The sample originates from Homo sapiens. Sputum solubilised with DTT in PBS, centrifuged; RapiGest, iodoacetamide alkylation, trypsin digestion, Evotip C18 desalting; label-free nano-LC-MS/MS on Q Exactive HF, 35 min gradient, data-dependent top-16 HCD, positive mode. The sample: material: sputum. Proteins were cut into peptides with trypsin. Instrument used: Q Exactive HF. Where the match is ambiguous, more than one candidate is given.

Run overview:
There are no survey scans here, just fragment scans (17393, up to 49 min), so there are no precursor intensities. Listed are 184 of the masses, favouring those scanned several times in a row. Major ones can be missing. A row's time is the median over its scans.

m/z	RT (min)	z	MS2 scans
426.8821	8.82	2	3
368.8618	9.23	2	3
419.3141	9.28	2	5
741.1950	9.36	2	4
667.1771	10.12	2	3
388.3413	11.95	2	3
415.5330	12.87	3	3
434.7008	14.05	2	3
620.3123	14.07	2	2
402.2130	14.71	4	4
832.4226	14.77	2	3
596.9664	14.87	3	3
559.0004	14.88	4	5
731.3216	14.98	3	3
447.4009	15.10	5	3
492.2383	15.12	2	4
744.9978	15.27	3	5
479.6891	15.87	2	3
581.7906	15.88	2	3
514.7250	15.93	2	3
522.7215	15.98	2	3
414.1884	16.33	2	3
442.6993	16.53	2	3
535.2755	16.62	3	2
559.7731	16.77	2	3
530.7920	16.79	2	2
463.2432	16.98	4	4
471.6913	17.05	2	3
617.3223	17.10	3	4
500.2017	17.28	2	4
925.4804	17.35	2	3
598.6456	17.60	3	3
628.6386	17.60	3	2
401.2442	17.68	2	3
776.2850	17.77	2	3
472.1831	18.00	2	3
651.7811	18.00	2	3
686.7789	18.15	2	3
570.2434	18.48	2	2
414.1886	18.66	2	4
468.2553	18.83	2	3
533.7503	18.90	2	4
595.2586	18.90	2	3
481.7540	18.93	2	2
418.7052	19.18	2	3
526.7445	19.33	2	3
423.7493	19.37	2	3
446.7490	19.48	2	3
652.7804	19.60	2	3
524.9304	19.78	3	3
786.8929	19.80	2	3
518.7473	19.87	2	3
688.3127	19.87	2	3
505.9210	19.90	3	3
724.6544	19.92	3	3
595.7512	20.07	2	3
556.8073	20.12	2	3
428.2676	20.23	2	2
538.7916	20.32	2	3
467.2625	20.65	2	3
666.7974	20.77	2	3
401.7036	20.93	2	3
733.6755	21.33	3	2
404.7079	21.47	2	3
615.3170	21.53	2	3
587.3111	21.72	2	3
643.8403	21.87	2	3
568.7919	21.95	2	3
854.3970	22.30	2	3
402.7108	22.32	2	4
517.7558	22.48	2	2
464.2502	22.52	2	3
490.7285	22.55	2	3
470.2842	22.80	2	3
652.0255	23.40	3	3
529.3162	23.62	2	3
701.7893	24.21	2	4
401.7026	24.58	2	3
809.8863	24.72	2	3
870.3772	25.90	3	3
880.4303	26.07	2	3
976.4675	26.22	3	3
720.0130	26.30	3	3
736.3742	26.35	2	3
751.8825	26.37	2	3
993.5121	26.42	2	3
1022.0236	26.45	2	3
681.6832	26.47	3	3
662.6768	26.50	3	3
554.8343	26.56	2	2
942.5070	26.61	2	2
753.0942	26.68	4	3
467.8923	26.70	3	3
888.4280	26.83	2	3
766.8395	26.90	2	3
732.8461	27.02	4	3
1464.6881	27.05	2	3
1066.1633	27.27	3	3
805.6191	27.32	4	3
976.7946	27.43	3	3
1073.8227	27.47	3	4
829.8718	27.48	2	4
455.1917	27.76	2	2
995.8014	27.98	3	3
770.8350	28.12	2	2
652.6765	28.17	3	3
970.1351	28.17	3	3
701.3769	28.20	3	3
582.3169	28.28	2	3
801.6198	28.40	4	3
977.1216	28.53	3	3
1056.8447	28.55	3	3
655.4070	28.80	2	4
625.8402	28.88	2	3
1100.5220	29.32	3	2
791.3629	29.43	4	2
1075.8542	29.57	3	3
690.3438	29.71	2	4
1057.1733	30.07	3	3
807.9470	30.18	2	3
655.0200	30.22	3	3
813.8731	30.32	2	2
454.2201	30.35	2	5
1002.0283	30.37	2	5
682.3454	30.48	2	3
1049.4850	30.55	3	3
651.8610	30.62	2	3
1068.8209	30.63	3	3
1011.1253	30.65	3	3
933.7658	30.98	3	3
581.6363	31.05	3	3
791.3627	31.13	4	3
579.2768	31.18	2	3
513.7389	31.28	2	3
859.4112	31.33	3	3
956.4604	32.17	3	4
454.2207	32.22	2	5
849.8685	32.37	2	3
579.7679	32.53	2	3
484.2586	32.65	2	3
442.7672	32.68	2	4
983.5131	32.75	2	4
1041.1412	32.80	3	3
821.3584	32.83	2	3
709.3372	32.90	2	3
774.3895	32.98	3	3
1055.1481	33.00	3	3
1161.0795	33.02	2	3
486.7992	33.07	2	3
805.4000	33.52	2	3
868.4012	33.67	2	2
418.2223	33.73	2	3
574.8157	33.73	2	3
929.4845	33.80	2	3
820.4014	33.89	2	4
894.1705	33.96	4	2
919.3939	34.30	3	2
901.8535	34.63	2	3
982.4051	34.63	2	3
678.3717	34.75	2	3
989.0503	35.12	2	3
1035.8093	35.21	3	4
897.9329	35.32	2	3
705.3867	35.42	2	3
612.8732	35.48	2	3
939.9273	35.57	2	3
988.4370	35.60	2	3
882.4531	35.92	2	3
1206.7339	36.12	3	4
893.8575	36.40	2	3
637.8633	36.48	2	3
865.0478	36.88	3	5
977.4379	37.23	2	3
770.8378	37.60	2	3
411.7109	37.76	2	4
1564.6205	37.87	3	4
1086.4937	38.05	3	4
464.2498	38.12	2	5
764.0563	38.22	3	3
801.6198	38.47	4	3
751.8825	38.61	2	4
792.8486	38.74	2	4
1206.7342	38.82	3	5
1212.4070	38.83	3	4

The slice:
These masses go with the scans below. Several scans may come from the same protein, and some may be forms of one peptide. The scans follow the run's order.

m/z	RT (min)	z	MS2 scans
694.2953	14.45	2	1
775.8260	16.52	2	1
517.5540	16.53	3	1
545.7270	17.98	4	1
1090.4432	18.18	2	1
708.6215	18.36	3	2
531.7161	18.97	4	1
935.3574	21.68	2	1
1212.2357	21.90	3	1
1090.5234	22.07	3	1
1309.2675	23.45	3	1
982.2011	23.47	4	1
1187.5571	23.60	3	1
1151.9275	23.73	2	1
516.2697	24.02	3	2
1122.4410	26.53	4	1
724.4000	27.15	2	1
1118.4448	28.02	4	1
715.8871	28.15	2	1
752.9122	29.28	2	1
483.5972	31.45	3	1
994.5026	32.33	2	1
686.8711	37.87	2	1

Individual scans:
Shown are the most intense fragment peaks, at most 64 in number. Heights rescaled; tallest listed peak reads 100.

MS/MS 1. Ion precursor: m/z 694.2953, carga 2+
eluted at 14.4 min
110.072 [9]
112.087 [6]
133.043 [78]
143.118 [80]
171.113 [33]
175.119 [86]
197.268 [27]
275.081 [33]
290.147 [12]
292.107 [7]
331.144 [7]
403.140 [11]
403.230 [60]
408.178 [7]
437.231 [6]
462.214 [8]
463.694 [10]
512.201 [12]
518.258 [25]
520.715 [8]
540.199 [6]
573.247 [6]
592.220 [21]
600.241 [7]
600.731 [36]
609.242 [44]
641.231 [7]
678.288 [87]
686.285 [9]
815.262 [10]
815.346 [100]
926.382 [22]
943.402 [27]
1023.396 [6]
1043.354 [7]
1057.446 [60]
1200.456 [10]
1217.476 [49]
Peak identities:
mz,ion
175.119,y1 +R
290.147,y2 +D
403.230,y3 +I
518.258,y4 +D
678.288,y5 +C[+57.0215]
815.346,y6 +H
408.178,y6++
943.402,y7 +Q
1057.446,y8 +N
1217.476,y9 +C[+57.0215]
609.242,y9++
171.113,b2 +AV
331.144,b3 +C[+57.0215]
573.247,b5 +NQ
926.382,y7-NH3
463.694,y7-NH3++
520.715,y8-NH3++
1200.456,y9-NH3
600.241,y9-H2O++
600.731,y9-NH3++
143.118,a2
275.081,int C[+57.0215]N
403.140,int C[+57.0215]NQ
540.199,int C[+57.0215]NQH
110.072,Imm-H
112.087,Imm-R-NH3
133.043,Imm-C(cam)
ID: AVC[+57.0215]NQHC[+57.0215]DIDR [secure]

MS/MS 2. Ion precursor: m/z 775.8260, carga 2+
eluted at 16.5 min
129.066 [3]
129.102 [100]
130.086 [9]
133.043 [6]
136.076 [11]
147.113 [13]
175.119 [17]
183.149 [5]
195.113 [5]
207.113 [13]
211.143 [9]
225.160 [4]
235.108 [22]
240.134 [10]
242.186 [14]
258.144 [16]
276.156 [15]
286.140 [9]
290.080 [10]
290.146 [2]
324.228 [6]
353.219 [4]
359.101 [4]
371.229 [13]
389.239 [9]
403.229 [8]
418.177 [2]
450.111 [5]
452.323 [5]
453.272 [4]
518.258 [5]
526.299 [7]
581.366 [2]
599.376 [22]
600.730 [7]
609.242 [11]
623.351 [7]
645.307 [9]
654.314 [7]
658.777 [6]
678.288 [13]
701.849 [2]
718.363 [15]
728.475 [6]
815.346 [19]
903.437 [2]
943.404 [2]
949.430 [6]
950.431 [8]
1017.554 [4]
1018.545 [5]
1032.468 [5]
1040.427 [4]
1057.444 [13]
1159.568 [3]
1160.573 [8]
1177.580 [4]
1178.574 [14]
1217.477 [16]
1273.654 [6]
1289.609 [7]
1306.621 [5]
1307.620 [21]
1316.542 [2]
Compared with scan 1, the neutral mass is about 163.06 Da heavier. The peaks in common include scan 1's y3, y4, y5, y6, y7, y8, y9 and y9++.
Peak identities:
mz,ion
175.119,y1 +R
290.146,y2 +D
403.229,y3 +I
518.258,y4 +D
678.288,y5 +C[+57.0215]
815.346,y6 +H
943.404,y7 +Q
1057.444,y8 +N
1217.477,y9 +C[+57.0215]
609.242,y9++
1316.542,y10 +V
658.777,y10++
235.108,b2 +YA
1040.427,y8-NH3
600.730,y9-NH3++
207.113,a2
133.043,Imm-C(cam)
136.076,Imm-Y
ID: YAVC[+57.0215]NQHC[+57.0215]DIDR [secure]

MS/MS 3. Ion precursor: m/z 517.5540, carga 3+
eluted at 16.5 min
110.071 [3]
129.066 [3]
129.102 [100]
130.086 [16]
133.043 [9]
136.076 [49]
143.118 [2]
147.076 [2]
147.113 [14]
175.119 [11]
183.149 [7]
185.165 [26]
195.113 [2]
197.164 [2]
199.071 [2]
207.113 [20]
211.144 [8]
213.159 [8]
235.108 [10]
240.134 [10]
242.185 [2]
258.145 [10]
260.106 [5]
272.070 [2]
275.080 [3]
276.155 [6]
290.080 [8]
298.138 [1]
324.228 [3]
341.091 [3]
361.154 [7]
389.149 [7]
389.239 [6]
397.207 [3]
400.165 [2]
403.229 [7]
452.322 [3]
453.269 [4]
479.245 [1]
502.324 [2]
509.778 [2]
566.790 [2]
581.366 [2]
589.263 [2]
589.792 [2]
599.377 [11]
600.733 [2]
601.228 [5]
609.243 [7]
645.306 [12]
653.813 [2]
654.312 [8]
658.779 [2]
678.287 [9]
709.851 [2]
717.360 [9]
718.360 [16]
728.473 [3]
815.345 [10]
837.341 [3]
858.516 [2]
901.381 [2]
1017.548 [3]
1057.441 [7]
Same neutral mass as scan 2, at another charge and at about the same time. The peaks in common include that scan's b2, y1, y3, y5, y6, y8, y9++ and y10++.
Peak identities:
mz,ion
175.119,y1 +R
403.229,y3 +ID
678.287,y5 +C[+57.0215]D
815.345,y6 +H
1057.441,y8 +NQ
609.243,y9++ +C[+57.0215]
658.779,y10++ +V
235.108,b2 +YA
600.733,y9-NH3++
207.113,a2
389.149,int C[+57.0215]DI
110.071,Imm-H
133.043,Imm-C(cam)
136.076,Imm-Y
ID: YAVC[+57.0215]NQHC[+57.0215]DIDR [secure]

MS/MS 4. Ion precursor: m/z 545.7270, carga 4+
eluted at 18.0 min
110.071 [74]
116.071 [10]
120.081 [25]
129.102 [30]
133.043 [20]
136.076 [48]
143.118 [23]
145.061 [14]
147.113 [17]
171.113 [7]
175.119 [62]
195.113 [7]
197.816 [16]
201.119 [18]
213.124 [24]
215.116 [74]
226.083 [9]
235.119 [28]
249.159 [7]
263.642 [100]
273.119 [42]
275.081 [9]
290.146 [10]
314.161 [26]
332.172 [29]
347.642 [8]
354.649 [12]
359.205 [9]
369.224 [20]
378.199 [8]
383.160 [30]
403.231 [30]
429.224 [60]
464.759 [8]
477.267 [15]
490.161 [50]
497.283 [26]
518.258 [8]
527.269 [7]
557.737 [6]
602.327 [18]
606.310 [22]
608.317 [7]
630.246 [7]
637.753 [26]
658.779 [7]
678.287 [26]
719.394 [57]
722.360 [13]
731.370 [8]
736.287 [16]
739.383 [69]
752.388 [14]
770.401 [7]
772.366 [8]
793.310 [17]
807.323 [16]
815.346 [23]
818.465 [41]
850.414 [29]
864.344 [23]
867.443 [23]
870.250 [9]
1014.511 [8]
Peak identities:
mz,ion
175.119,y1 +R
290.146,y2 +D
403.231,y3 +I
518.258,y4 +D
678.287,y5 +C[+57.0215]
815.346,y6 +H
658.779,y10++
630.246,b5
793.310,b6 +Y
864.344,b7 +A
273.119,y2-NH3
110.071,Imm-H
120.081,Imm-F
133.043,Imm-C(cam)
136.076,Imm-Y
ID: [+57.0215]-AGC[+57.0215]HFYAVC[+57.0215]NQHC[+57.0215]DIDR [uncertain] or AGC[+57.0215]H[+57.0215]FYAVC[+57.0215]NQHC[+57.0215]DIDR [outside chance]
Positional isomers that this scan does not fully resolve.

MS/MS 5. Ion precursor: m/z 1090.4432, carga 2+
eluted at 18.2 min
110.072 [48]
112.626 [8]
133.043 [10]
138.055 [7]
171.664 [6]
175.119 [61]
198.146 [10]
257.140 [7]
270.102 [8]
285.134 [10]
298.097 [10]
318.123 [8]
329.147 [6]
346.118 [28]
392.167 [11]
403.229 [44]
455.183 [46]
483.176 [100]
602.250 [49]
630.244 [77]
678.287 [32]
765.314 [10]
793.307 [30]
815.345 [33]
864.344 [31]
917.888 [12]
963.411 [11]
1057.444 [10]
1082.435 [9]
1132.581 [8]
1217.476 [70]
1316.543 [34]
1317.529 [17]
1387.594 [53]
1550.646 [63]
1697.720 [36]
Compared with scan 3, this peptide measures about 629.23 Da heavier. The peaks in common include that scan's y1, y3, y5, y6 and y8. Moved by the same mass: scan 3's b2 to 864.344 (b7 here).
Peak identities:
mz,ion
175.119,y1 +R
403.229,y3 +ID
678.287,y5 +C[+57.0215]D
815.345,y6 +H
1057.444,y8 +NQ
1217.476,y9 +C[+57.0215]
1316.543,y10 +V
1387.594,y11 +A
1550.646,y12 +Y
1697.720,y13 +F
917.888,y14++ +H
346.118,b3 +[+57.0215]-AGC[+57.0215]
483.176,b4 +H
630.244,b5 +F
793.307,b6 +Y
864.344,b7 +A
963.411,b8 +V
318.123,a3
455.183,a4
602.250,a5
765.314,a6
257.140,int HF-CO
270.102,int C[+57.0215]H-CO
285.134,int HF
298.097,int C[+57.0215]H
110.072,Imm-H
133.043,Imm-C(cam)
ID: [+57.0215]-AGC[+57.0215]HFYAVC[+57.0215]NQHC[+57.0215]DIDR [favoured]

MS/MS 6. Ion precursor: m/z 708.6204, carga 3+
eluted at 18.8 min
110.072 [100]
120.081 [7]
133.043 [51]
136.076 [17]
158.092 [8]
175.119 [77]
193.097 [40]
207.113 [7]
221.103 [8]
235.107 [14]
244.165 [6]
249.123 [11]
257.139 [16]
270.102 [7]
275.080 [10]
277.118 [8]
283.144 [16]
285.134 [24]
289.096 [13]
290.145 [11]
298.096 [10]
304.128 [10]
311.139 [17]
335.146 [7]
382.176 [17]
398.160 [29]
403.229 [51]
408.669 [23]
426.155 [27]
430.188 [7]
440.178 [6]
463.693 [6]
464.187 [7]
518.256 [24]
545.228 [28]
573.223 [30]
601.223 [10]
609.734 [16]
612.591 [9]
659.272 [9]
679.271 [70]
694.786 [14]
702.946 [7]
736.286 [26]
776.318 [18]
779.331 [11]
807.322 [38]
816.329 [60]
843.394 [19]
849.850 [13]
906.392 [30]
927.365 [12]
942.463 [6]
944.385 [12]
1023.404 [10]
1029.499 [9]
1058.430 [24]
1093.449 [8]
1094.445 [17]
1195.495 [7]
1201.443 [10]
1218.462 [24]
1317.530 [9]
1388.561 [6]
Peak identities: no assignments
ID: no confident match

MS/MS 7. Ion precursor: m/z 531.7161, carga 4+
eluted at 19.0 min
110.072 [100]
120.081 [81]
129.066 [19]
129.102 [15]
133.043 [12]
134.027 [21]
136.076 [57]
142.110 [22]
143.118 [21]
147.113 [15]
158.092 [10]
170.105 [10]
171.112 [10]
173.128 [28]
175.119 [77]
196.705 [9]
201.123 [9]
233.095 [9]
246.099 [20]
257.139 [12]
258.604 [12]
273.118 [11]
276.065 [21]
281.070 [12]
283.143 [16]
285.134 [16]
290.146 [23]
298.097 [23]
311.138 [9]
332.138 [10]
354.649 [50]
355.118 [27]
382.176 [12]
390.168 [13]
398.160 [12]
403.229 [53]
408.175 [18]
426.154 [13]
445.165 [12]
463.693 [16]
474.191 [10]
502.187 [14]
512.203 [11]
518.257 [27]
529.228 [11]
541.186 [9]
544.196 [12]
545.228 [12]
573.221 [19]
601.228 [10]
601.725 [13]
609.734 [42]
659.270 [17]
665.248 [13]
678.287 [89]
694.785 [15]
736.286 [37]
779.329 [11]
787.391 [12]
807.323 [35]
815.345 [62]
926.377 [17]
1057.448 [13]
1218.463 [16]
Compared with scan 3, the neutral mass is about 573.20 Da heavier. Shared peaks include that scan's y1, y3, y5 and y6.
Peak identities:
mz,ion
175.119,y1 +R
290.146,y2 +D
403.229,y3 +I
518.257,y4 +D
678.287,y5 +C[+57.0215]
815.345,y6 +H
408.175,y6++
1218.463,y9 +C[+57.0215]N[+0.9840]Q
609.734,y9++
659.270,y10++ +V
694.785,y11++ +A
129.066,b2 +AG
426.154,b4 +C[+57.0215]H
573.221,b5 +F
736.286,b6 +Y
807.323,b7 +A
158.092,y1-NH3
273.118,y2-NH3
926.377,y7-NH3
463.693,y7-NH3++
398.160,a4
545.228,a5
779.329,a7
143.118,int AV-CO
171.112,int AV
257.139,int HF-CO
276.065,int C[+57.0215]N[+0.9840]
283.143,int FY-CO
285.134,int HF
298.097,int C[+57.0215]H
311.138,int FY
355.118,int GC[+57.0215]H
382.176,int FYA
445.165,int C[+57.0215]HF
502.187,int GC[+57.0215]HF
110.072,Imm-H
120.081,Imm-F
133.043,Imm-C(cam)
136.076,Imm-Y
ID: AGC[+57.0215]HFYAVC[+57.0215]N[+0.9840]QHC[+57.0215]DIDR [uncertain] or AGC[+57.0215]HFYAVC[+57.0215]NQ[+0.9840]HC[+57.0215]DIDR [uncertain]
Positional isomers that this scan does not fully resolve.

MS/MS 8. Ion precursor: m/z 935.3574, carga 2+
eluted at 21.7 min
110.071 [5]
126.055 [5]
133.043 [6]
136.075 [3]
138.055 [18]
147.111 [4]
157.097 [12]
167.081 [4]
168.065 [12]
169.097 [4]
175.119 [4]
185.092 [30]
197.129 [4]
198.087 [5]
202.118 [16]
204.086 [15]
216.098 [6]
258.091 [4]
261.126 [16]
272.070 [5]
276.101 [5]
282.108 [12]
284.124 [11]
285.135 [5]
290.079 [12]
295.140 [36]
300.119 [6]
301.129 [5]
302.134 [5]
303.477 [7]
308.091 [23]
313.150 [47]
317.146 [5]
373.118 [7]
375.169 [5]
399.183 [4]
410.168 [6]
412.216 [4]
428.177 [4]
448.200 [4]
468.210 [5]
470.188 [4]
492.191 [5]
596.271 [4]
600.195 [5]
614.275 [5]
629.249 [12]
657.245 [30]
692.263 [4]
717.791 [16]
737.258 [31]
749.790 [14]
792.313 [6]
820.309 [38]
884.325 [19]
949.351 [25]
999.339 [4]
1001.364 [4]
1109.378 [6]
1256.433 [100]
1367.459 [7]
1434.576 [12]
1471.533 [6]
Peak identities:
mz,ion
308.091,y2 +C[+57.0215]E
600.195,y4 +YE
737.258,y5 +H
884.325,y6 +F
999.339,y7 +D
1256.433,y9 +PC[+57.0215]
1471.533,y11 +SQ
302.134,b3 +VSD
399.183,b4 +P
614.275,b6 +SQ
290.079,y2-H2O
1367.459,y10-NH3
169.097,b2-H2O
284.124,b3-H2O
468.210,b5-H2O
596.271,b6-H2O
282.108,int SDP-H2O
295.140,int PSQ-H2O
300.119,int SDP
313.150,int PSQ
373.118,int PC[+57.0215]D
428.177,int DPSQ
448.200,int FHY
657.245,int PC[+57.0215]DFH
820.309,int PC[+57.0215]DFHY
110.071,Imm-H
133.043,Imm-C(cam)
136.075,Imm-Y
ID: VSDPSQPC[+57.0215]DFHYEC[+57.0215]E [secure]

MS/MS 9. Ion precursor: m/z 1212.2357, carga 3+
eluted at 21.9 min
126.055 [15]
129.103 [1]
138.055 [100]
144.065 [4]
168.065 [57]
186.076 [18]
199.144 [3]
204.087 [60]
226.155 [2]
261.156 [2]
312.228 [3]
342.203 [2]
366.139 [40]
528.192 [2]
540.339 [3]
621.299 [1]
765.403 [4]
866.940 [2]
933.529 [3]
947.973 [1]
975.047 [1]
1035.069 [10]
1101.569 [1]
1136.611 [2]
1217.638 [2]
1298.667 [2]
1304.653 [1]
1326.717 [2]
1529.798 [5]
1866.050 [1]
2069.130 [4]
Peak identities:
mz,ion
261.156,y2 +NK
621.299,y5 +TC[+57.0215]V
1101.569,y10
1326.717,y12 +PK
199.144,b2 +VV
312.228,b3 +L
540.339,b5 +LD
129.103,y1-H2O
138.055,ox HexNAc fragment
144.065,ox HexNAc fragment
168.065,ox HexNAc-2H2O
186.076,ox HexNAc-H2O
204.087,ox HexNAc
366.139,ox HexHexNAc
528.192,ox Hex2HexNAc
933.529,Y0++
1035.069,Y1++
1136.611,Y2++
1217.638,Y3++
1298.667,Y4++
1866.050,Y0
2069.130,Y1
226.155,int PK
342.203,int LLD
ID: VVLLDPKPVANVTC[+57.0215]VNK with an N-glycan of about 1769 Da, composition not settled [probable]

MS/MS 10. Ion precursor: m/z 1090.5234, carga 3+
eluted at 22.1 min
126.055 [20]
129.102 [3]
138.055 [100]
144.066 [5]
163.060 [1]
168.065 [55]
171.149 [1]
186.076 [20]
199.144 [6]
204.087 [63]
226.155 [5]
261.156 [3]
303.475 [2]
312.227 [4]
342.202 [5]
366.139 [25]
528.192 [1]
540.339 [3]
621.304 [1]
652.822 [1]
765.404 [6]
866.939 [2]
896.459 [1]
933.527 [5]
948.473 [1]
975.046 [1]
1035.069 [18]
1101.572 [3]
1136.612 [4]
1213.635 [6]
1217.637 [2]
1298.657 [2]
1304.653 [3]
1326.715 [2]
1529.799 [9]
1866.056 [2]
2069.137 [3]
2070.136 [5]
Peak identities:
mz,ion
261.156,y2 +NK
621.304,y5 +TC[+57.0215]V
1101.572,y10
1326.715,y12 +PK
199.144,b2 +VV
312.227,b3 +L
540.339,b5 +LD
129.102,y1-H2O
171.149,a2
138.055,ox HexNAc fragment
144.066,ox HexNAc fragment
168.065,ox HexNAc-2H2O
186.076,ox HexNAc-H2O
204.087,ox HexNAc
366.139,ox HexHexNAc
528.192,ox Hex2HexNAc
933.527,Y0++
1035.069,Y1++
1136.612,Y2++
1217.637,Y3++
1298.657,Y4++
1866.056,Y0
2069.137,Y1
226.155,int PK
342.202,int LLD
2070.136,Y1 isotope
ID: VVLLDPKPVANVTC[+57.0215]VNK, glycosylated (about 1404 Da of glycan, composition uncertain) [probable]

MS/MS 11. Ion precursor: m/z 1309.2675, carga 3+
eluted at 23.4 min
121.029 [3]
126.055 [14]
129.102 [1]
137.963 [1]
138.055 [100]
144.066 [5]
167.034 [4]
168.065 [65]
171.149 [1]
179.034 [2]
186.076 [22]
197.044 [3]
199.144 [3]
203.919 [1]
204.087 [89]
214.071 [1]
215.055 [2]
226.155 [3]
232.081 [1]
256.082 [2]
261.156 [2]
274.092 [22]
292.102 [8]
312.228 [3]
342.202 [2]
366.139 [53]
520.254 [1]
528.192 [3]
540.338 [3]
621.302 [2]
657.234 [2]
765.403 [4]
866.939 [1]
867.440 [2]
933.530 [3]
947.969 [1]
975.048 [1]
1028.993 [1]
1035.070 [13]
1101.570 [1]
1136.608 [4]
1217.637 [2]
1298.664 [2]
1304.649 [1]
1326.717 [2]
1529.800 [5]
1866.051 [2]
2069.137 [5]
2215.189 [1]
Peak identities:
mz,ion
261.156,y2 +NK
520.254,y4 +C[+57.0215]V
621.302,y5 +T
1101.570,y10
1326.717,y12 +PK
199.144,b2 +VV
312.228,b3 +L
540.338,b5 +LD
129.102,y1-H2O
171.149,a2
138.055,ox HexNAc fragment
144.066,ox HexNAc fragment
168.065,ox HexNAc-2H2O
186.076,ox HexNAc-H2O
204.087,ox HexNAc
274.092,ox NeuAc-H2O
292.102,ox NeuAc
366.139,ox HexHexNAc
528.192,ox Hex2HexNAc
657.234,ox HexHexNAcNeuAc
933.530,Y0++
1035.070,Y1++
1136.608,Y2++
1217.637,Y3++
1298.664,Y4++
1866.051,Y0
2069.137,Y1
2215.189,Y1+Fuc
226.155,int PK
342.202,int LLD
ID: VVLLDPKPVAN[+2059.7349]VTC[+57.0215]VNK [probable]

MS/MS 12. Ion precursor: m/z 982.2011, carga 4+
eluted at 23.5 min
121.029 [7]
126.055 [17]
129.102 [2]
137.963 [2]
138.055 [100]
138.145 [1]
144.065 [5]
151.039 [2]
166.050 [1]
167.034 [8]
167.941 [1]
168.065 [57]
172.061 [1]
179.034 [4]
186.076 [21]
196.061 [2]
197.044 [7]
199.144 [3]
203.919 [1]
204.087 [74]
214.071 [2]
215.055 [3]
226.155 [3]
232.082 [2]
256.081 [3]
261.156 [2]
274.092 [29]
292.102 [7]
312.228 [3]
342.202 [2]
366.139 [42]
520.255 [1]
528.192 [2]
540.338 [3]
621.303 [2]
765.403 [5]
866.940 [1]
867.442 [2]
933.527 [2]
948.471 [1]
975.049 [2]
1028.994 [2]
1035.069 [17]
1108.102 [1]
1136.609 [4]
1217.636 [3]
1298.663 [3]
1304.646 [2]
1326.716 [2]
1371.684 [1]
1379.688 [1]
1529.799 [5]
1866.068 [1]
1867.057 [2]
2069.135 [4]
Peak identities:
mz,ion
261.156,y2 +NK
520.255,y4 +C[+57.0215]V
621.303,y5 +T
1326.716,y12
199.144,b2 +VV
312.228,b3 +L
540.338,b5 +LD
129.102,y1-H2O
138.055,ox HexNAc fragment
144.065,ox HexNAc fragment
168.065,ox HexNAc-2H2O
186.076,ox HexNAc-H2O
204.087,ox HexNAc
274.092,ox NeuAc-H2O
292.102,ox NeuAc
366.139,ox HexHexNAc
528.192,ox Hex2HexNAc
933.527,Y0++
1035.069,Y1++
1108.102,Y1+Fuc++
1136.609,Y2++
1217.636,Y3++
1298.663,Y4++
1379.688,Y5++
2069.135,Y1
226.155,int PK
342.202,int LLD
ID: VVLLDPKPVAN[+2059.7349]VTC[+57.0215]VNK [probable]

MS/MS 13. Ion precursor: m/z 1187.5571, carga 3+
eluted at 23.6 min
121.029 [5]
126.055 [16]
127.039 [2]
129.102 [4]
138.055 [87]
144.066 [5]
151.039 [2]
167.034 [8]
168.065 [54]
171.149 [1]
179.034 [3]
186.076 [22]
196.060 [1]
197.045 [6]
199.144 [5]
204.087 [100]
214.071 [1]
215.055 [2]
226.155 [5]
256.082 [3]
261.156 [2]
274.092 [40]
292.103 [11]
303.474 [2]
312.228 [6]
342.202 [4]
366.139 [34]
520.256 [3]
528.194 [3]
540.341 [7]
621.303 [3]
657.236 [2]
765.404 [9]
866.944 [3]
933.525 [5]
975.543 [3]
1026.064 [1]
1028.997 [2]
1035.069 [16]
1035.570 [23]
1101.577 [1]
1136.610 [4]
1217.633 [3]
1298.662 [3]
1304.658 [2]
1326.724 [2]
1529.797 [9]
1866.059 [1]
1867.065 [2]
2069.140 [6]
Peak identities:
mz,ion
261.156,y2 +NK
520.256,y4 +C[+57.0215]V
621.303,y5 +T
1101.577,y10
1326.724,y12 +PK
199.144,b2 +VV
312.228,b3 +L
540.341,b5 +LD
129.102,y1-H2O
171.149,a2
138.055,ox HexNAc fragment
144.066,ox HexNAc fragment
168.065,ox HexNAc-2H2O
186.076,ox HexNAc-H2O
204.087,ox HexNAc
274.092,ox NeuAc-H2O
292.103,ox NeuAc
366.139,ox HexHexNAc
528.194,ox Hex2HexNAc
657.236,ox HexHexNAcNeuAc
933.525,Y0++
1035.069,Y1++
1136.610,Y2++
1217.633,Y3++
1298.662,Y4++
1866.059,Y0
2069.140,Y1
226.155,int PK
342.202,int LLD
1035.570,Y1++ isotope
1867.065,Y0 isotope
ID: VVLLDPKPVANVTC[+57.0215]VNK, glycosylated (about 1695 Da of glycan, composition uncertain) [probable]

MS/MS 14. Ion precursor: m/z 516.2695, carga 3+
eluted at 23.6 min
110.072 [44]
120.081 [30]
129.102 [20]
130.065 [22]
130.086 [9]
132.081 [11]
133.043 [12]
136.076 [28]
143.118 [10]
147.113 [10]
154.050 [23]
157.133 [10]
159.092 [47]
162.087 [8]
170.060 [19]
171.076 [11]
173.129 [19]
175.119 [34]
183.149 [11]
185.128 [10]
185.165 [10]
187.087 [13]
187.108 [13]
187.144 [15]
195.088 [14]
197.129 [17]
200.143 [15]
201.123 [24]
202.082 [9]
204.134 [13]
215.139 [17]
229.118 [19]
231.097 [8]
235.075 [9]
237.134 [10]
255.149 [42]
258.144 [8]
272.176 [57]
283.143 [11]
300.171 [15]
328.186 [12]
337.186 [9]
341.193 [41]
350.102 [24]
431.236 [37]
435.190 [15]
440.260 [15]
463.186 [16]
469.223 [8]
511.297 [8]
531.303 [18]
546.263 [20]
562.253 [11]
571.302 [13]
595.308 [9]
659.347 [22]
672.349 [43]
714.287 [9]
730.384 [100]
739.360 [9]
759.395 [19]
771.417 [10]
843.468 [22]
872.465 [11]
Peak identities:
mz,ion
147.113,y1 +K
204.134,y2 +G
341.193,y3 +H
440.260,y4 +V
571.302,y5 +M
672.349,y6 +T
771.417,y7 +V
872.465,y8 +T
730.384,y13++
235.075,b2 +SM[+15.9949]
350.102,b3 +D
463.186,b4 +I
562.253,b5 +V
129.102,y1-H2O
130.086,y1-NH3
187.108,y2-NH3
171.076,b2-CH4SO
435.190,a4
328.186,int DIV
469.223,int TMVH
110.072,Imm-H
ID: SM[+15.9949]DIVLTVTMVHGK [secure]

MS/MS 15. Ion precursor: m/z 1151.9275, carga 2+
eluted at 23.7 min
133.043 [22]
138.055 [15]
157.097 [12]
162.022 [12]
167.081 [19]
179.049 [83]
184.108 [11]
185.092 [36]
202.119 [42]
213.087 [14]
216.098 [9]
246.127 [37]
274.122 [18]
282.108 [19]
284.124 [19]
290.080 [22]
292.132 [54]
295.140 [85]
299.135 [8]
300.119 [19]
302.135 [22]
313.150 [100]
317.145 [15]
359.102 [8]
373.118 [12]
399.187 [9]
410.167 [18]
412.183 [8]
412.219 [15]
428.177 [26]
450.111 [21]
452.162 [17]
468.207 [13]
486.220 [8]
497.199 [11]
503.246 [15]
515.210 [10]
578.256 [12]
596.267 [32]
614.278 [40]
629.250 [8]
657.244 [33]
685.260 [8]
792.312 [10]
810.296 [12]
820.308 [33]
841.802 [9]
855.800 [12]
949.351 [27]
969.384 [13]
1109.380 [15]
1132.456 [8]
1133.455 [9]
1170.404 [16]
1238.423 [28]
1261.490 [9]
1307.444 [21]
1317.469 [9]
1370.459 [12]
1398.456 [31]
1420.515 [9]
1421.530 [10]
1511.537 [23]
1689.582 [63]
Against scan 8, the neutral mass is about 433.14 Da heavier. Recurring here: that scan's b3, b4 and b6. Shifted by that mass: that scan's y5 to 1170.404 (y8 here), y6 to 1317.469 (y9 here), y9 to 1689.582 (y12 here).
Peak identities:
mz,ion
179.049,y1 +C[+57.0215]
292.132,y2 +I
452.162,y3 +C[+57.0215]
1170.404,y8
1317.469,y9 +F
1689.582,y12 +PC[+57.0215]D
302.135,b3 +VSD
399.187,b4 +P
486.220,b5 +S
614.278,b6 +Q
1133.455,b10
274.122,y2-H2O
284.124,b3-H2O
468.207,b5-H2O
596.267,b6-H2O
282.108,int SDP-H2O
295.140,int PSQ-H2O
300.119,int SDP
313.150,int PSQ
373.118,int PC[+57.0215]D
428.177,int DPSQ
450.111,int C[+57.0215]EC[+57.0215]
657.244,int PC[+57.0215]DFH
685.260,int PSQPC[+57.0215]D
820.308,int PC[+57.0215]DFHY
133.043,Imm-C(cam)
ID: VSDPSQPC[+57.0215]DFHYEC[+57.0215]EC[+57.0215]IC[+57.0215] [secure]

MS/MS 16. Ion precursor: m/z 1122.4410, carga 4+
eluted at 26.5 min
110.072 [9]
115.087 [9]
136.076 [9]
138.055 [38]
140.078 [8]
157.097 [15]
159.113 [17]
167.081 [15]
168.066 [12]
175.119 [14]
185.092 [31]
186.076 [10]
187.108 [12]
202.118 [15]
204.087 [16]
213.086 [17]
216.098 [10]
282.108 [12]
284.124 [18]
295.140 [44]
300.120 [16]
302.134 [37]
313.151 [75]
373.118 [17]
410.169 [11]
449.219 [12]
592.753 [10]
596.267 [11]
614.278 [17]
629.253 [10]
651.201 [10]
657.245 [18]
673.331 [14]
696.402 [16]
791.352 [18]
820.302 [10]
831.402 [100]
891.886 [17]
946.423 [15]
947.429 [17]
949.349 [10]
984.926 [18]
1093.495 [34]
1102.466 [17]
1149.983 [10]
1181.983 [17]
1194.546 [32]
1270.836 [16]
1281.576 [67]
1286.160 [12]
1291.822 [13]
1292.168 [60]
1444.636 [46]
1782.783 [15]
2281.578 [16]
Peak identities:
mz,ion
175.119,y1 +R
673.331,y5
831.402,y7 +GT
946.423,y8 +D
1093.495,y9 +F
1194.546,y10 +T
1281.576,y11 +S
1444.636,y12 +Y
791.352,y13++ +H
1782.783,y16 +GGS
891.886,y16++
984.926,y17++ +W
1181.983,y20++ +C[+57.0215]SM[+15.9949]
1291.822,y31+++
187.108,b2 +VS
302.134,b3 +D
614.278,b6 +PSQ
1149.983,y20-CH4SO++
284.124,b3-H2O
596.267,b6-H2O
159.113,a2
157.097,int PS-CO
167.081,int PS-H2O
185.092,int PS
213.086,int DP
216.098,int SQ
282.108,int SDP-H2O
295.140,int PSQ-H2O
300.120,int SDP
313.151,int PSQ
373.118,int PC[+57.0215]D
657.245,int PC[+57.0215]DFH
110.072,Imm-H
136.076,Imm-Y
947.429,y8 isotope
ID: VSDPSQPC[+57.0215]DFHYEC[+57.0215]EC[+57.0215]IC[+57.0215]SM[+15.9949]WGGSHYSTFDGTSYTFR [probable]

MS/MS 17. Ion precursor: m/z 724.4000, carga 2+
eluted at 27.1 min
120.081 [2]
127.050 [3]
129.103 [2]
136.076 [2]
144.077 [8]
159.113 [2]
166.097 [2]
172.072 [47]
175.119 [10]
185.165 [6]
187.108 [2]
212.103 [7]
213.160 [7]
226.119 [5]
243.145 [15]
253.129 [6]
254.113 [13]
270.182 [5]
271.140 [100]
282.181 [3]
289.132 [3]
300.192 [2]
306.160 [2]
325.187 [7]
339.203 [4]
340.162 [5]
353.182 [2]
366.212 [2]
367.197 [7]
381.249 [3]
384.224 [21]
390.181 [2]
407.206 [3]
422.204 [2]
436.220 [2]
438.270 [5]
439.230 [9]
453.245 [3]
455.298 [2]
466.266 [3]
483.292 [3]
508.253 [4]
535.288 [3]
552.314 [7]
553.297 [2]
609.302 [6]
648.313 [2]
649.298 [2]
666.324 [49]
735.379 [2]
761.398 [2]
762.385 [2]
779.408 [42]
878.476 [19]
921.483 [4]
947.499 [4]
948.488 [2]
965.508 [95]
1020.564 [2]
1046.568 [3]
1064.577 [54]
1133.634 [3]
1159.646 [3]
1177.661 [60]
Peak identities:
mz,ion
175.119,y1 +R
306.160,y2 +M
407.206,y3 +T
508.253,y4 +T
609.302,y5 +T
666.324,y6 +G
779.408,y7 +L
878.476,y8 +V
965.508,y9 +S
1064.577,y10 +V
1177.661,y11 +L
172.072,b2 +NG
271.140,b3 +V
384.224,b4 +L
483.292,b5 +V
289.132,y2-NH3
390.181,y3-NH3
648.313,y6-H2O
649.298,y6-NH3
761.398,y7-H2O
762.385,y7-NH3
947.499,y9-H2O
948.488,y9-NH3
1046.568,y10-H2O
1159.646,y11-H2O
253.129,b3-H2O
254.113,b3-NH3
366.212,b4-H2O
367.197,b4-NH3
466.266,b5-NH3
552.314,b6-H2O
553.297,b6-NH3
144.077,a2
243.145,a3
455.298,a5
159.113,int VS-CO
185.165,int VL-CO
187.108,int VS
213.160,int VL
270.182,int GVL
282.181,int LVS-H2O
300.192,int LVS
ID: NGVLVSVLGTTTMR [secure]

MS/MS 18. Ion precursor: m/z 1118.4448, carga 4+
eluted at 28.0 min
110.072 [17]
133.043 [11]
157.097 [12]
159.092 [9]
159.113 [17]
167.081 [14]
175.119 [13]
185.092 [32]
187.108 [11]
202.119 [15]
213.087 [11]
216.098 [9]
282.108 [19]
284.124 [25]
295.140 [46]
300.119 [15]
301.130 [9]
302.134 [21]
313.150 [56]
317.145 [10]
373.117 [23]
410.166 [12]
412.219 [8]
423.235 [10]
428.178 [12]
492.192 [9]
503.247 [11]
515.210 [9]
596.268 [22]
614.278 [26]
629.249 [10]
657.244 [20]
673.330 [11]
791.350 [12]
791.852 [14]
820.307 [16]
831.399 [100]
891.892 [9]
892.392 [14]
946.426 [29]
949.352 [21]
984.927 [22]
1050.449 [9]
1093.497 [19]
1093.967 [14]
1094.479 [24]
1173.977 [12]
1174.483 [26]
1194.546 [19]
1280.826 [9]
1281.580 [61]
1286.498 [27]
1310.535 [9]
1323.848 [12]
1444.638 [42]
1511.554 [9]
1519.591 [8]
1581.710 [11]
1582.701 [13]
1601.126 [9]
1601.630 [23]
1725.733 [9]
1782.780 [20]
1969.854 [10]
Relative to scan 16, the neutral mass is about 15.98 Da lighter. The peaks in common include scan 16's y9, y10, y11, y12, y13++, y16, y16++ and y17++. Moved by the same mass, divided by the ion's charge: scan 16's y20++ to 1173.977, y31+++ to 1286.498.
Peak identities:
mz,ion
175.119,y1 +R
423.235,y3 +TF
673.330,y5 +SY
831.399,y7 +GT
946.426,y8 +D
1093.497,y9 +F
1194.546,y10 +T
1281.580,y11 +S
1444.638,y12 +Y
1581.710,y13 +H
791.350,y13++
1725.733,y15 +GS
1782.780,y16 +G
891.892,y16++
984.927,y17++ +W
1050.449,y18++ +M
1093.967,y19++ +S
1173.977,y20++ +C[+57.0215]
1310.535,y22++ +C[+57.0215]I
1519.591,y25++ +EC[+57.0215]E
1601.126,y26++ +Y
1286.498,y31+++
187.108,b2 +VS
302.134,b3 +D
614.278,b6 +PSQ
284.124,b3-H2O
596.268,b6-H2O
159.113,a2
157.097,int PS-CO
167.081,int PS-H2O
185.092,int PS
213.087,int DP
216.098,int SQ
282.108,int SDP-H2O
295.140,int PSQ-H2O
300.119,int SDP
301.130,int HY
313.150,int PSQ
373.117,int PC[+57.0215]D
428.178,int DPSQ
492.192,int IC[+57.0215]SM
657.244,int PC[+57.0215]DFH
820.307,int PC[+57.0215]DFHY
110.072,Imm-H
133.043,Imm-C(cam)
159.092,Imm-W
791.852,y13++ isotope
892.392,y16++ isotope
1174.483,y20++ isotope
1582.701,y13 isotope
1601.630,y26++ isotope
ID: VSDPSQPC[+57.0215]DFHYEC[+57.0215]EC[+57.0215]IC[+57.0215]SMWGGSHYSTFDGTSYTFR [secure]

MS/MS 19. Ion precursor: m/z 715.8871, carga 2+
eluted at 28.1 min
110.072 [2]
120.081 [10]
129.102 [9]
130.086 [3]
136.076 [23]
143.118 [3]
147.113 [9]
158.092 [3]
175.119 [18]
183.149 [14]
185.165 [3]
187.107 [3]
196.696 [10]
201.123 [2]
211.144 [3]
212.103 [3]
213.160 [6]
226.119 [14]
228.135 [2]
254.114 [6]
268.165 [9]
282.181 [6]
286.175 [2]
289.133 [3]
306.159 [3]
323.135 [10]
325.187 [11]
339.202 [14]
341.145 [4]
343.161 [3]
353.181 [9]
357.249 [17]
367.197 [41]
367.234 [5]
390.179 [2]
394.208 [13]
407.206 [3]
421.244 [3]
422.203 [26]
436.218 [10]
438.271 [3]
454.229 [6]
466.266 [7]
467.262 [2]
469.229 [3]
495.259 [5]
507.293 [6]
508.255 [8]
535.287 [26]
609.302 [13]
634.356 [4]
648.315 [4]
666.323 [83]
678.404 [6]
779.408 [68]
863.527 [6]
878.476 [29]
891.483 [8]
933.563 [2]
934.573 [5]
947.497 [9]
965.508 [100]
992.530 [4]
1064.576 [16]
Compared with scan 17, this peptide measures about 17.03 Da lighter. Recurring here: that scan's y3, y4, y5, y6, y7, y8, y9 and y10. Shifted by that mass: scan 17's b3 to 254.114, b4 to 367.197, b5 to 466.266.
Peak identities:
mz,ion
175.119,y1 +R
306.159,y2 +M
407.206,y3 +T
508.255,y4 +T
609.302,y5 +T
666.323,y6 +G
779.408,y7 +L
878.476,y8 +V
965.508,y9 +S
1064.576,y10 +V
254.114,b3 +N[-17.0265]GV
367.197,b4 +L
466.266,b5 +V
158.092,y1-NH3
289.133,y2-NH3
390.179,y3-NH3
648.315,y6-H2O
947.497,y9-H2O
535.287,b6-H2O
634.356,b7-H2O
226.119,a3
339.202,a4
438.271,a5
185.165,int VL-CO
187.107,int VS
213.160,int VL
268.165,int VSV-H2O
286.175,int VSV
ID: N[-17.0265]GVLVSVLGTTTMR [favoured]

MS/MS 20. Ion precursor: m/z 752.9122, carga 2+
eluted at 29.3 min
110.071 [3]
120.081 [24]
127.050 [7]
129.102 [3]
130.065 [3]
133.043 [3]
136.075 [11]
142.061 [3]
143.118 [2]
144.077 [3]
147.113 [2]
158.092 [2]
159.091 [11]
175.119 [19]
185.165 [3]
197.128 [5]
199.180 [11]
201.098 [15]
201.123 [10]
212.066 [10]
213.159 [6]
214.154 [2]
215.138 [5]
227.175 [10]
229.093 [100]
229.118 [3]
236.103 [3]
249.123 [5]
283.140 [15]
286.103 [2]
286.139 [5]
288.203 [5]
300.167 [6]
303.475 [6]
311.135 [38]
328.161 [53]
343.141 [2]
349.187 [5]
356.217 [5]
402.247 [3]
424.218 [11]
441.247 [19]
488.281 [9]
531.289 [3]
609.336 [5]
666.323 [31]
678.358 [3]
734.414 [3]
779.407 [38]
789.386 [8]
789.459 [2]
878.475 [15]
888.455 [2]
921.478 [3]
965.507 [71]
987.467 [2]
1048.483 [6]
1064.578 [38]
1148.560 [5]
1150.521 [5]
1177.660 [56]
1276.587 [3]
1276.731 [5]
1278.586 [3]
Compared with scan 17, the neutral mass is about 57.02 Da heavier. Shared peaks include scan 17's y1, y6, y7, y8, y9, y10 and y11. Moved by the same mass: that scan's b2 to 229.093, b3 to 328.161, b4 to 441.247.
Peak identities:
mz,ion
175.119,y1 +R
666.323,y6
779.407,y7 +L
878.475,y8 +V
965.507,y9 +S
1064.578,y10 +V
1177.660,y11 +L
1276.731,y12 +V
229.093,b2 +[+57.0215]-NG
328.161,b3 +V
441.247,b4 +L
158.092,y1-NH3
212.066,b2-NH3
311.135,b3-NH3
424.218,b4-NH3
609.336,b6-H2O
144.077,a1
201.098,a2
300.167,a3
185.165,int VL-CO
213.159,int VL
ID: [+57.0215]-NGVLVSVLGTTTMR [uncertain]

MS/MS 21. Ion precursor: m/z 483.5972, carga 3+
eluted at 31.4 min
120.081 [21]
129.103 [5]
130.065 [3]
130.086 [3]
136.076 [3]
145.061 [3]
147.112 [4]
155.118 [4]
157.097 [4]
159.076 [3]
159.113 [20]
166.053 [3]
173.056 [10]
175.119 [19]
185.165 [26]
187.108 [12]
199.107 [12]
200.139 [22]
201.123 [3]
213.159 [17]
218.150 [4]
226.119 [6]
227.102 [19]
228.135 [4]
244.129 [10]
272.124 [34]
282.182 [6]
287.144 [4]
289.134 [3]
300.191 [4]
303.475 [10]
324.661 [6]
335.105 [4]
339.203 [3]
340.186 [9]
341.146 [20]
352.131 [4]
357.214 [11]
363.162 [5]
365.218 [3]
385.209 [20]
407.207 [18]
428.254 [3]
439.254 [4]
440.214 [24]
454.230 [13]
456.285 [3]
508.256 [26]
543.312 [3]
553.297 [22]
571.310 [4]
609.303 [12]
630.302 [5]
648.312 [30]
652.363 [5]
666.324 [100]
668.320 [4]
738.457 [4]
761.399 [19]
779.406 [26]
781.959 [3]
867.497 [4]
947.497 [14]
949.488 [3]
Compared with scan 17, the neutral mass is about 0.98 Da heavier. Recurring here: scan 17's y1, y3, y4, y5, y6 and y7. Shifted by that mass: that scan's b2 to 173.056, b3 to 272.124, b4 to 385.209.
Peak identities:
mz,ion
175.119,y1 +R
407.207,y3 +TM
508.256,y4 +T
609.303,y5 +T
666.324,y6 +G
779.406,y7 +L
173.056,b2 +N[+0.9840]G
272.124,b3 +V
385.209,b4 +L
571.310,b6 +VS
289.134,y2-NH3
648.312,y6-H2O
324.661,y6-H2O++
761.399,y7-H2O
947.497,y9-H2O
553.297,b6-H2O
652.363,b7-H2O
145.061,a2
244.129,a3
357.214,a4
543.312,a6
129.103,int GV-CO
157.097,int GV
159.076,int GT
159.113,int VS-CO
185.165,int VL-CO
187.108,int VS
213.159,int VL
282.182,int LVS-H2O
300.191,int LVS
ID: N[+0.9840]GVLVSVLGTTTMR [secure]

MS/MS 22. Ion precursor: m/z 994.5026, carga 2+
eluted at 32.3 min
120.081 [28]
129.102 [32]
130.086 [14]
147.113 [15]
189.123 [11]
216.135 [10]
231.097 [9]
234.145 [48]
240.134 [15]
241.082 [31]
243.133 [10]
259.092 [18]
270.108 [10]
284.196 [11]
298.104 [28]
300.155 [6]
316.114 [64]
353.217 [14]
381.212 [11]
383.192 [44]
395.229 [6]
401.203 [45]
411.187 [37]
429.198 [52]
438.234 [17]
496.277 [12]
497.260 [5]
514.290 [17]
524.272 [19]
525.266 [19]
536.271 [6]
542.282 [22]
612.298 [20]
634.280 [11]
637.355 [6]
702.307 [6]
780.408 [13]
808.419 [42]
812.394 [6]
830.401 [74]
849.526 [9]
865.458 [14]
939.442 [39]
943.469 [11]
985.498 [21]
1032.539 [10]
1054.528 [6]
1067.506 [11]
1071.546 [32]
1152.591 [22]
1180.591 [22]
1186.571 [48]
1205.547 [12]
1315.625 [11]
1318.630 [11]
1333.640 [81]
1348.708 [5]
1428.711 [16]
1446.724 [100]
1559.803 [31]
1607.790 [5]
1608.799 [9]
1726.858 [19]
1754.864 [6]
Peak identities:
mz,ion
147.113,y1 +K
234.145,y2 +S
381.212,y3 +F
438.234,y4 +G
525.266,y5 +S
612.298,y6 +S
808.419,y8 +PV
1186.571,y11 +D[+21.9819]QI
1333.640,y12 +F
1446.724,y13 +L
1559.803,y14 +I
780.408,y14++
865.458,y16++ +GL
259.092,b2 +EE
316.114,b3 +G
429.198,b4 +L
542.282,b5 +I
939.442,b8 +LFD[+21.9819]
1067.506,b9 +Q
1180.591,b10 +I
1607.790,b15
1754.864,b16 +F
129.102,y1-H2O
130.086,y1-NH3
216.135,y2-H2O
1032.539,y10-NH3
1315.625,y12-H2O
1428.711,y13-H2O
241.082,b2-H2O
298.104,b3-H2O
411.187,b4-H2O
524.272,b5-H2O
637.355,b6-H2O
231.097,a2
401.203,a4
514.290,a5
1152.591,a10
1726.858,a16
985.498,prec-H2O++
284.196,int GLI
300.155,int EGL
120.081,Imm-F
1608.799,b15 isotope
ID: EEGLILFDQIPVSSGFSK and a sodium ion in place of a proton (+21.982 Da), position not fixed by the fragments [probable]

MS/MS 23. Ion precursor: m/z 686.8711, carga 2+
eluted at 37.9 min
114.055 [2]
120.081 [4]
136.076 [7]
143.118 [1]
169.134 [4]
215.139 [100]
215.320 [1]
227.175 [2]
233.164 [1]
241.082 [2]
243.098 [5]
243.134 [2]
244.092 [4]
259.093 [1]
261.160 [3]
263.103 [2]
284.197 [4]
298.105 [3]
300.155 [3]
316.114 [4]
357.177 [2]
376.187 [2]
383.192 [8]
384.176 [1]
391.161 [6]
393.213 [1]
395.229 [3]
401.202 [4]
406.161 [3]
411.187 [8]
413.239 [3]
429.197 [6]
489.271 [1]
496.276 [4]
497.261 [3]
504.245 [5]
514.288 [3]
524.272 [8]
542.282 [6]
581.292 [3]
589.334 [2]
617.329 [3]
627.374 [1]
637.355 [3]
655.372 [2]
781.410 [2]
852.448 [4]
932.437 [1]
Relative to scan 22, the neutral mass is about 615.26 Da lighter. Shared peaks include that scan's b2, b3, b4 and b5.
Peak identities:
mz,ion
215.139,y2 +PV
259.093,b2 +EE
316.114,b3 +G
429.197,b4 +L
542.282,b5 +I
655.372,b6 +L
241.082,b2-H2O
298.105,b3-H2O
411.187,b4-H2O
524.272,b5-H2O
637.355,b6-H2O
401.202,a4
514.288,a5
627.374,a6
227.175,int LI
233.164,int LF-CO
244.092,int DQ
261.160,int LF
263.103,int FD
284.197,int GLI
300.155,int EGL
357.177,int DQI
376.187,int LFD
391.161,int FDQ
413.239,int EGLI
489.271,int ILFD
504.245,int LFDQ
120.081,Imm-F
ID: EEGLILFDQIPV [secure]

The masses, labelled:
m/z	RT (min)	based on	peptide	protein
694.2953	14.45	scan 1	AVC[+57.0215]NQHC[+57.0215]DIDR	MUC5B
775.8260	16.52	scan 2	YAVC[+57.0215]NQHC[+57.0215]DIDR	MUC5B
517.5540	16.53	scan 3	YAVC[+57.0215]NQHC[+57.0215]DIDR	MUC5B
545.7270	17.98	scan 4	[+57.0215]-AGC[+57.0215]HFYAVC[+57.0215]NQHC[+57.0215]DIDR (only a guess)	MUC5B, if the peptide is right
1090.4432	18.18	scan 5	[+57.0215]-AGC[+57.0215]HFYAVC[+57.0215]NQHC[+57.0215]DIDR (uncertain)	MUC5B, if the peptide is right
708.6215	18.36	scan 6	not assigned	-
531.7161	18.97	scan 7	AGC[+57.0215]HFYAVC[+57.0215]N[+0.9840]QHC[+57.0215]DIDR (site uncertain)	MUC5B
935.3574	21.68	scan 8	VSDPSQPC[+57.0215]DFHYEC[+57.0215]E	MUC5B
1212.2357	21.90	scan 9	VVLLDPKPVANVTC[+57.0215]VNK with an N-glycan of about 1769 Da, composition not settled	MUC5B
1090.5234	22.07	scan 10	VVLLDPKPVANVTC[+57.0215]VNK plus an N-glycan near 1404 Da; its composition is open	MUC5B
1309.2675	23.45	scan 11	VVLLDPKPVAN[+2059.7349]VTC[+57.0215]VNK	MUC5B
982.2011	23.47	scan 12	VVLLDPKPVAN[+2059.7349]VTC[+57.0215]VNK	MUC5B
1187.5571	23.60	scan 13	VVLLDPKPVANVTC[+57.0215]VNK, glycosylated (about 1695 Da of glycan, composition uncertain)	MUC5B
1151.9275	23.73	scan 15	VSDPSQPC[+57.0215]DFHYEC[+57.0215]EC[+57.0215]IC[+57.0215]	MUC5B
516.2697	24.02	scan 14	SM[+15.9949]DIVLTVTMVHGK	MUC5B
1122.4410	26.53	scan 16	VSDPSQPC[+57.0215]DFHYEC[+57.0215]EC[+57.0215]IC[+57.0215]SM[+15.9949]WGGSHYSTFDGTSYTFR	MUC5B
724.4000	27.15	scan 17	NGVLVSVLGTTTMR	MUC5B
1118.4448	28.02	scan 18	VSDPSQPC[+57.0215]DFHYEC[+57.0215]EC[+57.0215]IC[+57.0215]SMWGGSHYSTFDGTSYTFR	MUC5B
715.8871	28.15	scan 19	N[-17.0265]GVLVSVLGTTTMR (uncertain)	MUC5B, if the peptide is right
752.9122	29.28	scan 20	[+57.0215]-NGVLVSVLGTTTMR (uncertain)	MUC5B, if the peptide is right
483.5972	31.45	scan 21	N[+0.9840]GVLVSVLGTTTMR	MUC5B
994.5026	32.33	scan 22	EEGLILFDQIPVSSGFSK, carrying a sodium ion in place of a proton (+21.982 Da) at an undetermined site	MUC5B
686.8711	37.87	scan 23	EEGLILFDQIPV	MUC5B

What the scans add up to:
- Scans 1, 2, 3, 7, 8, 9, 10, 11, 12, 13, 14, 15, 16, 17, 18, 21, 22 and 23: 11 peptides of Mucin-5B (MUC5B, Q9HC84). These scans cover residues 4965-4981, 5036-5052, 5058-5094 and 5142-5187 of its 5762 residues. Scans 4, 5, 19 and 20 may belong here too.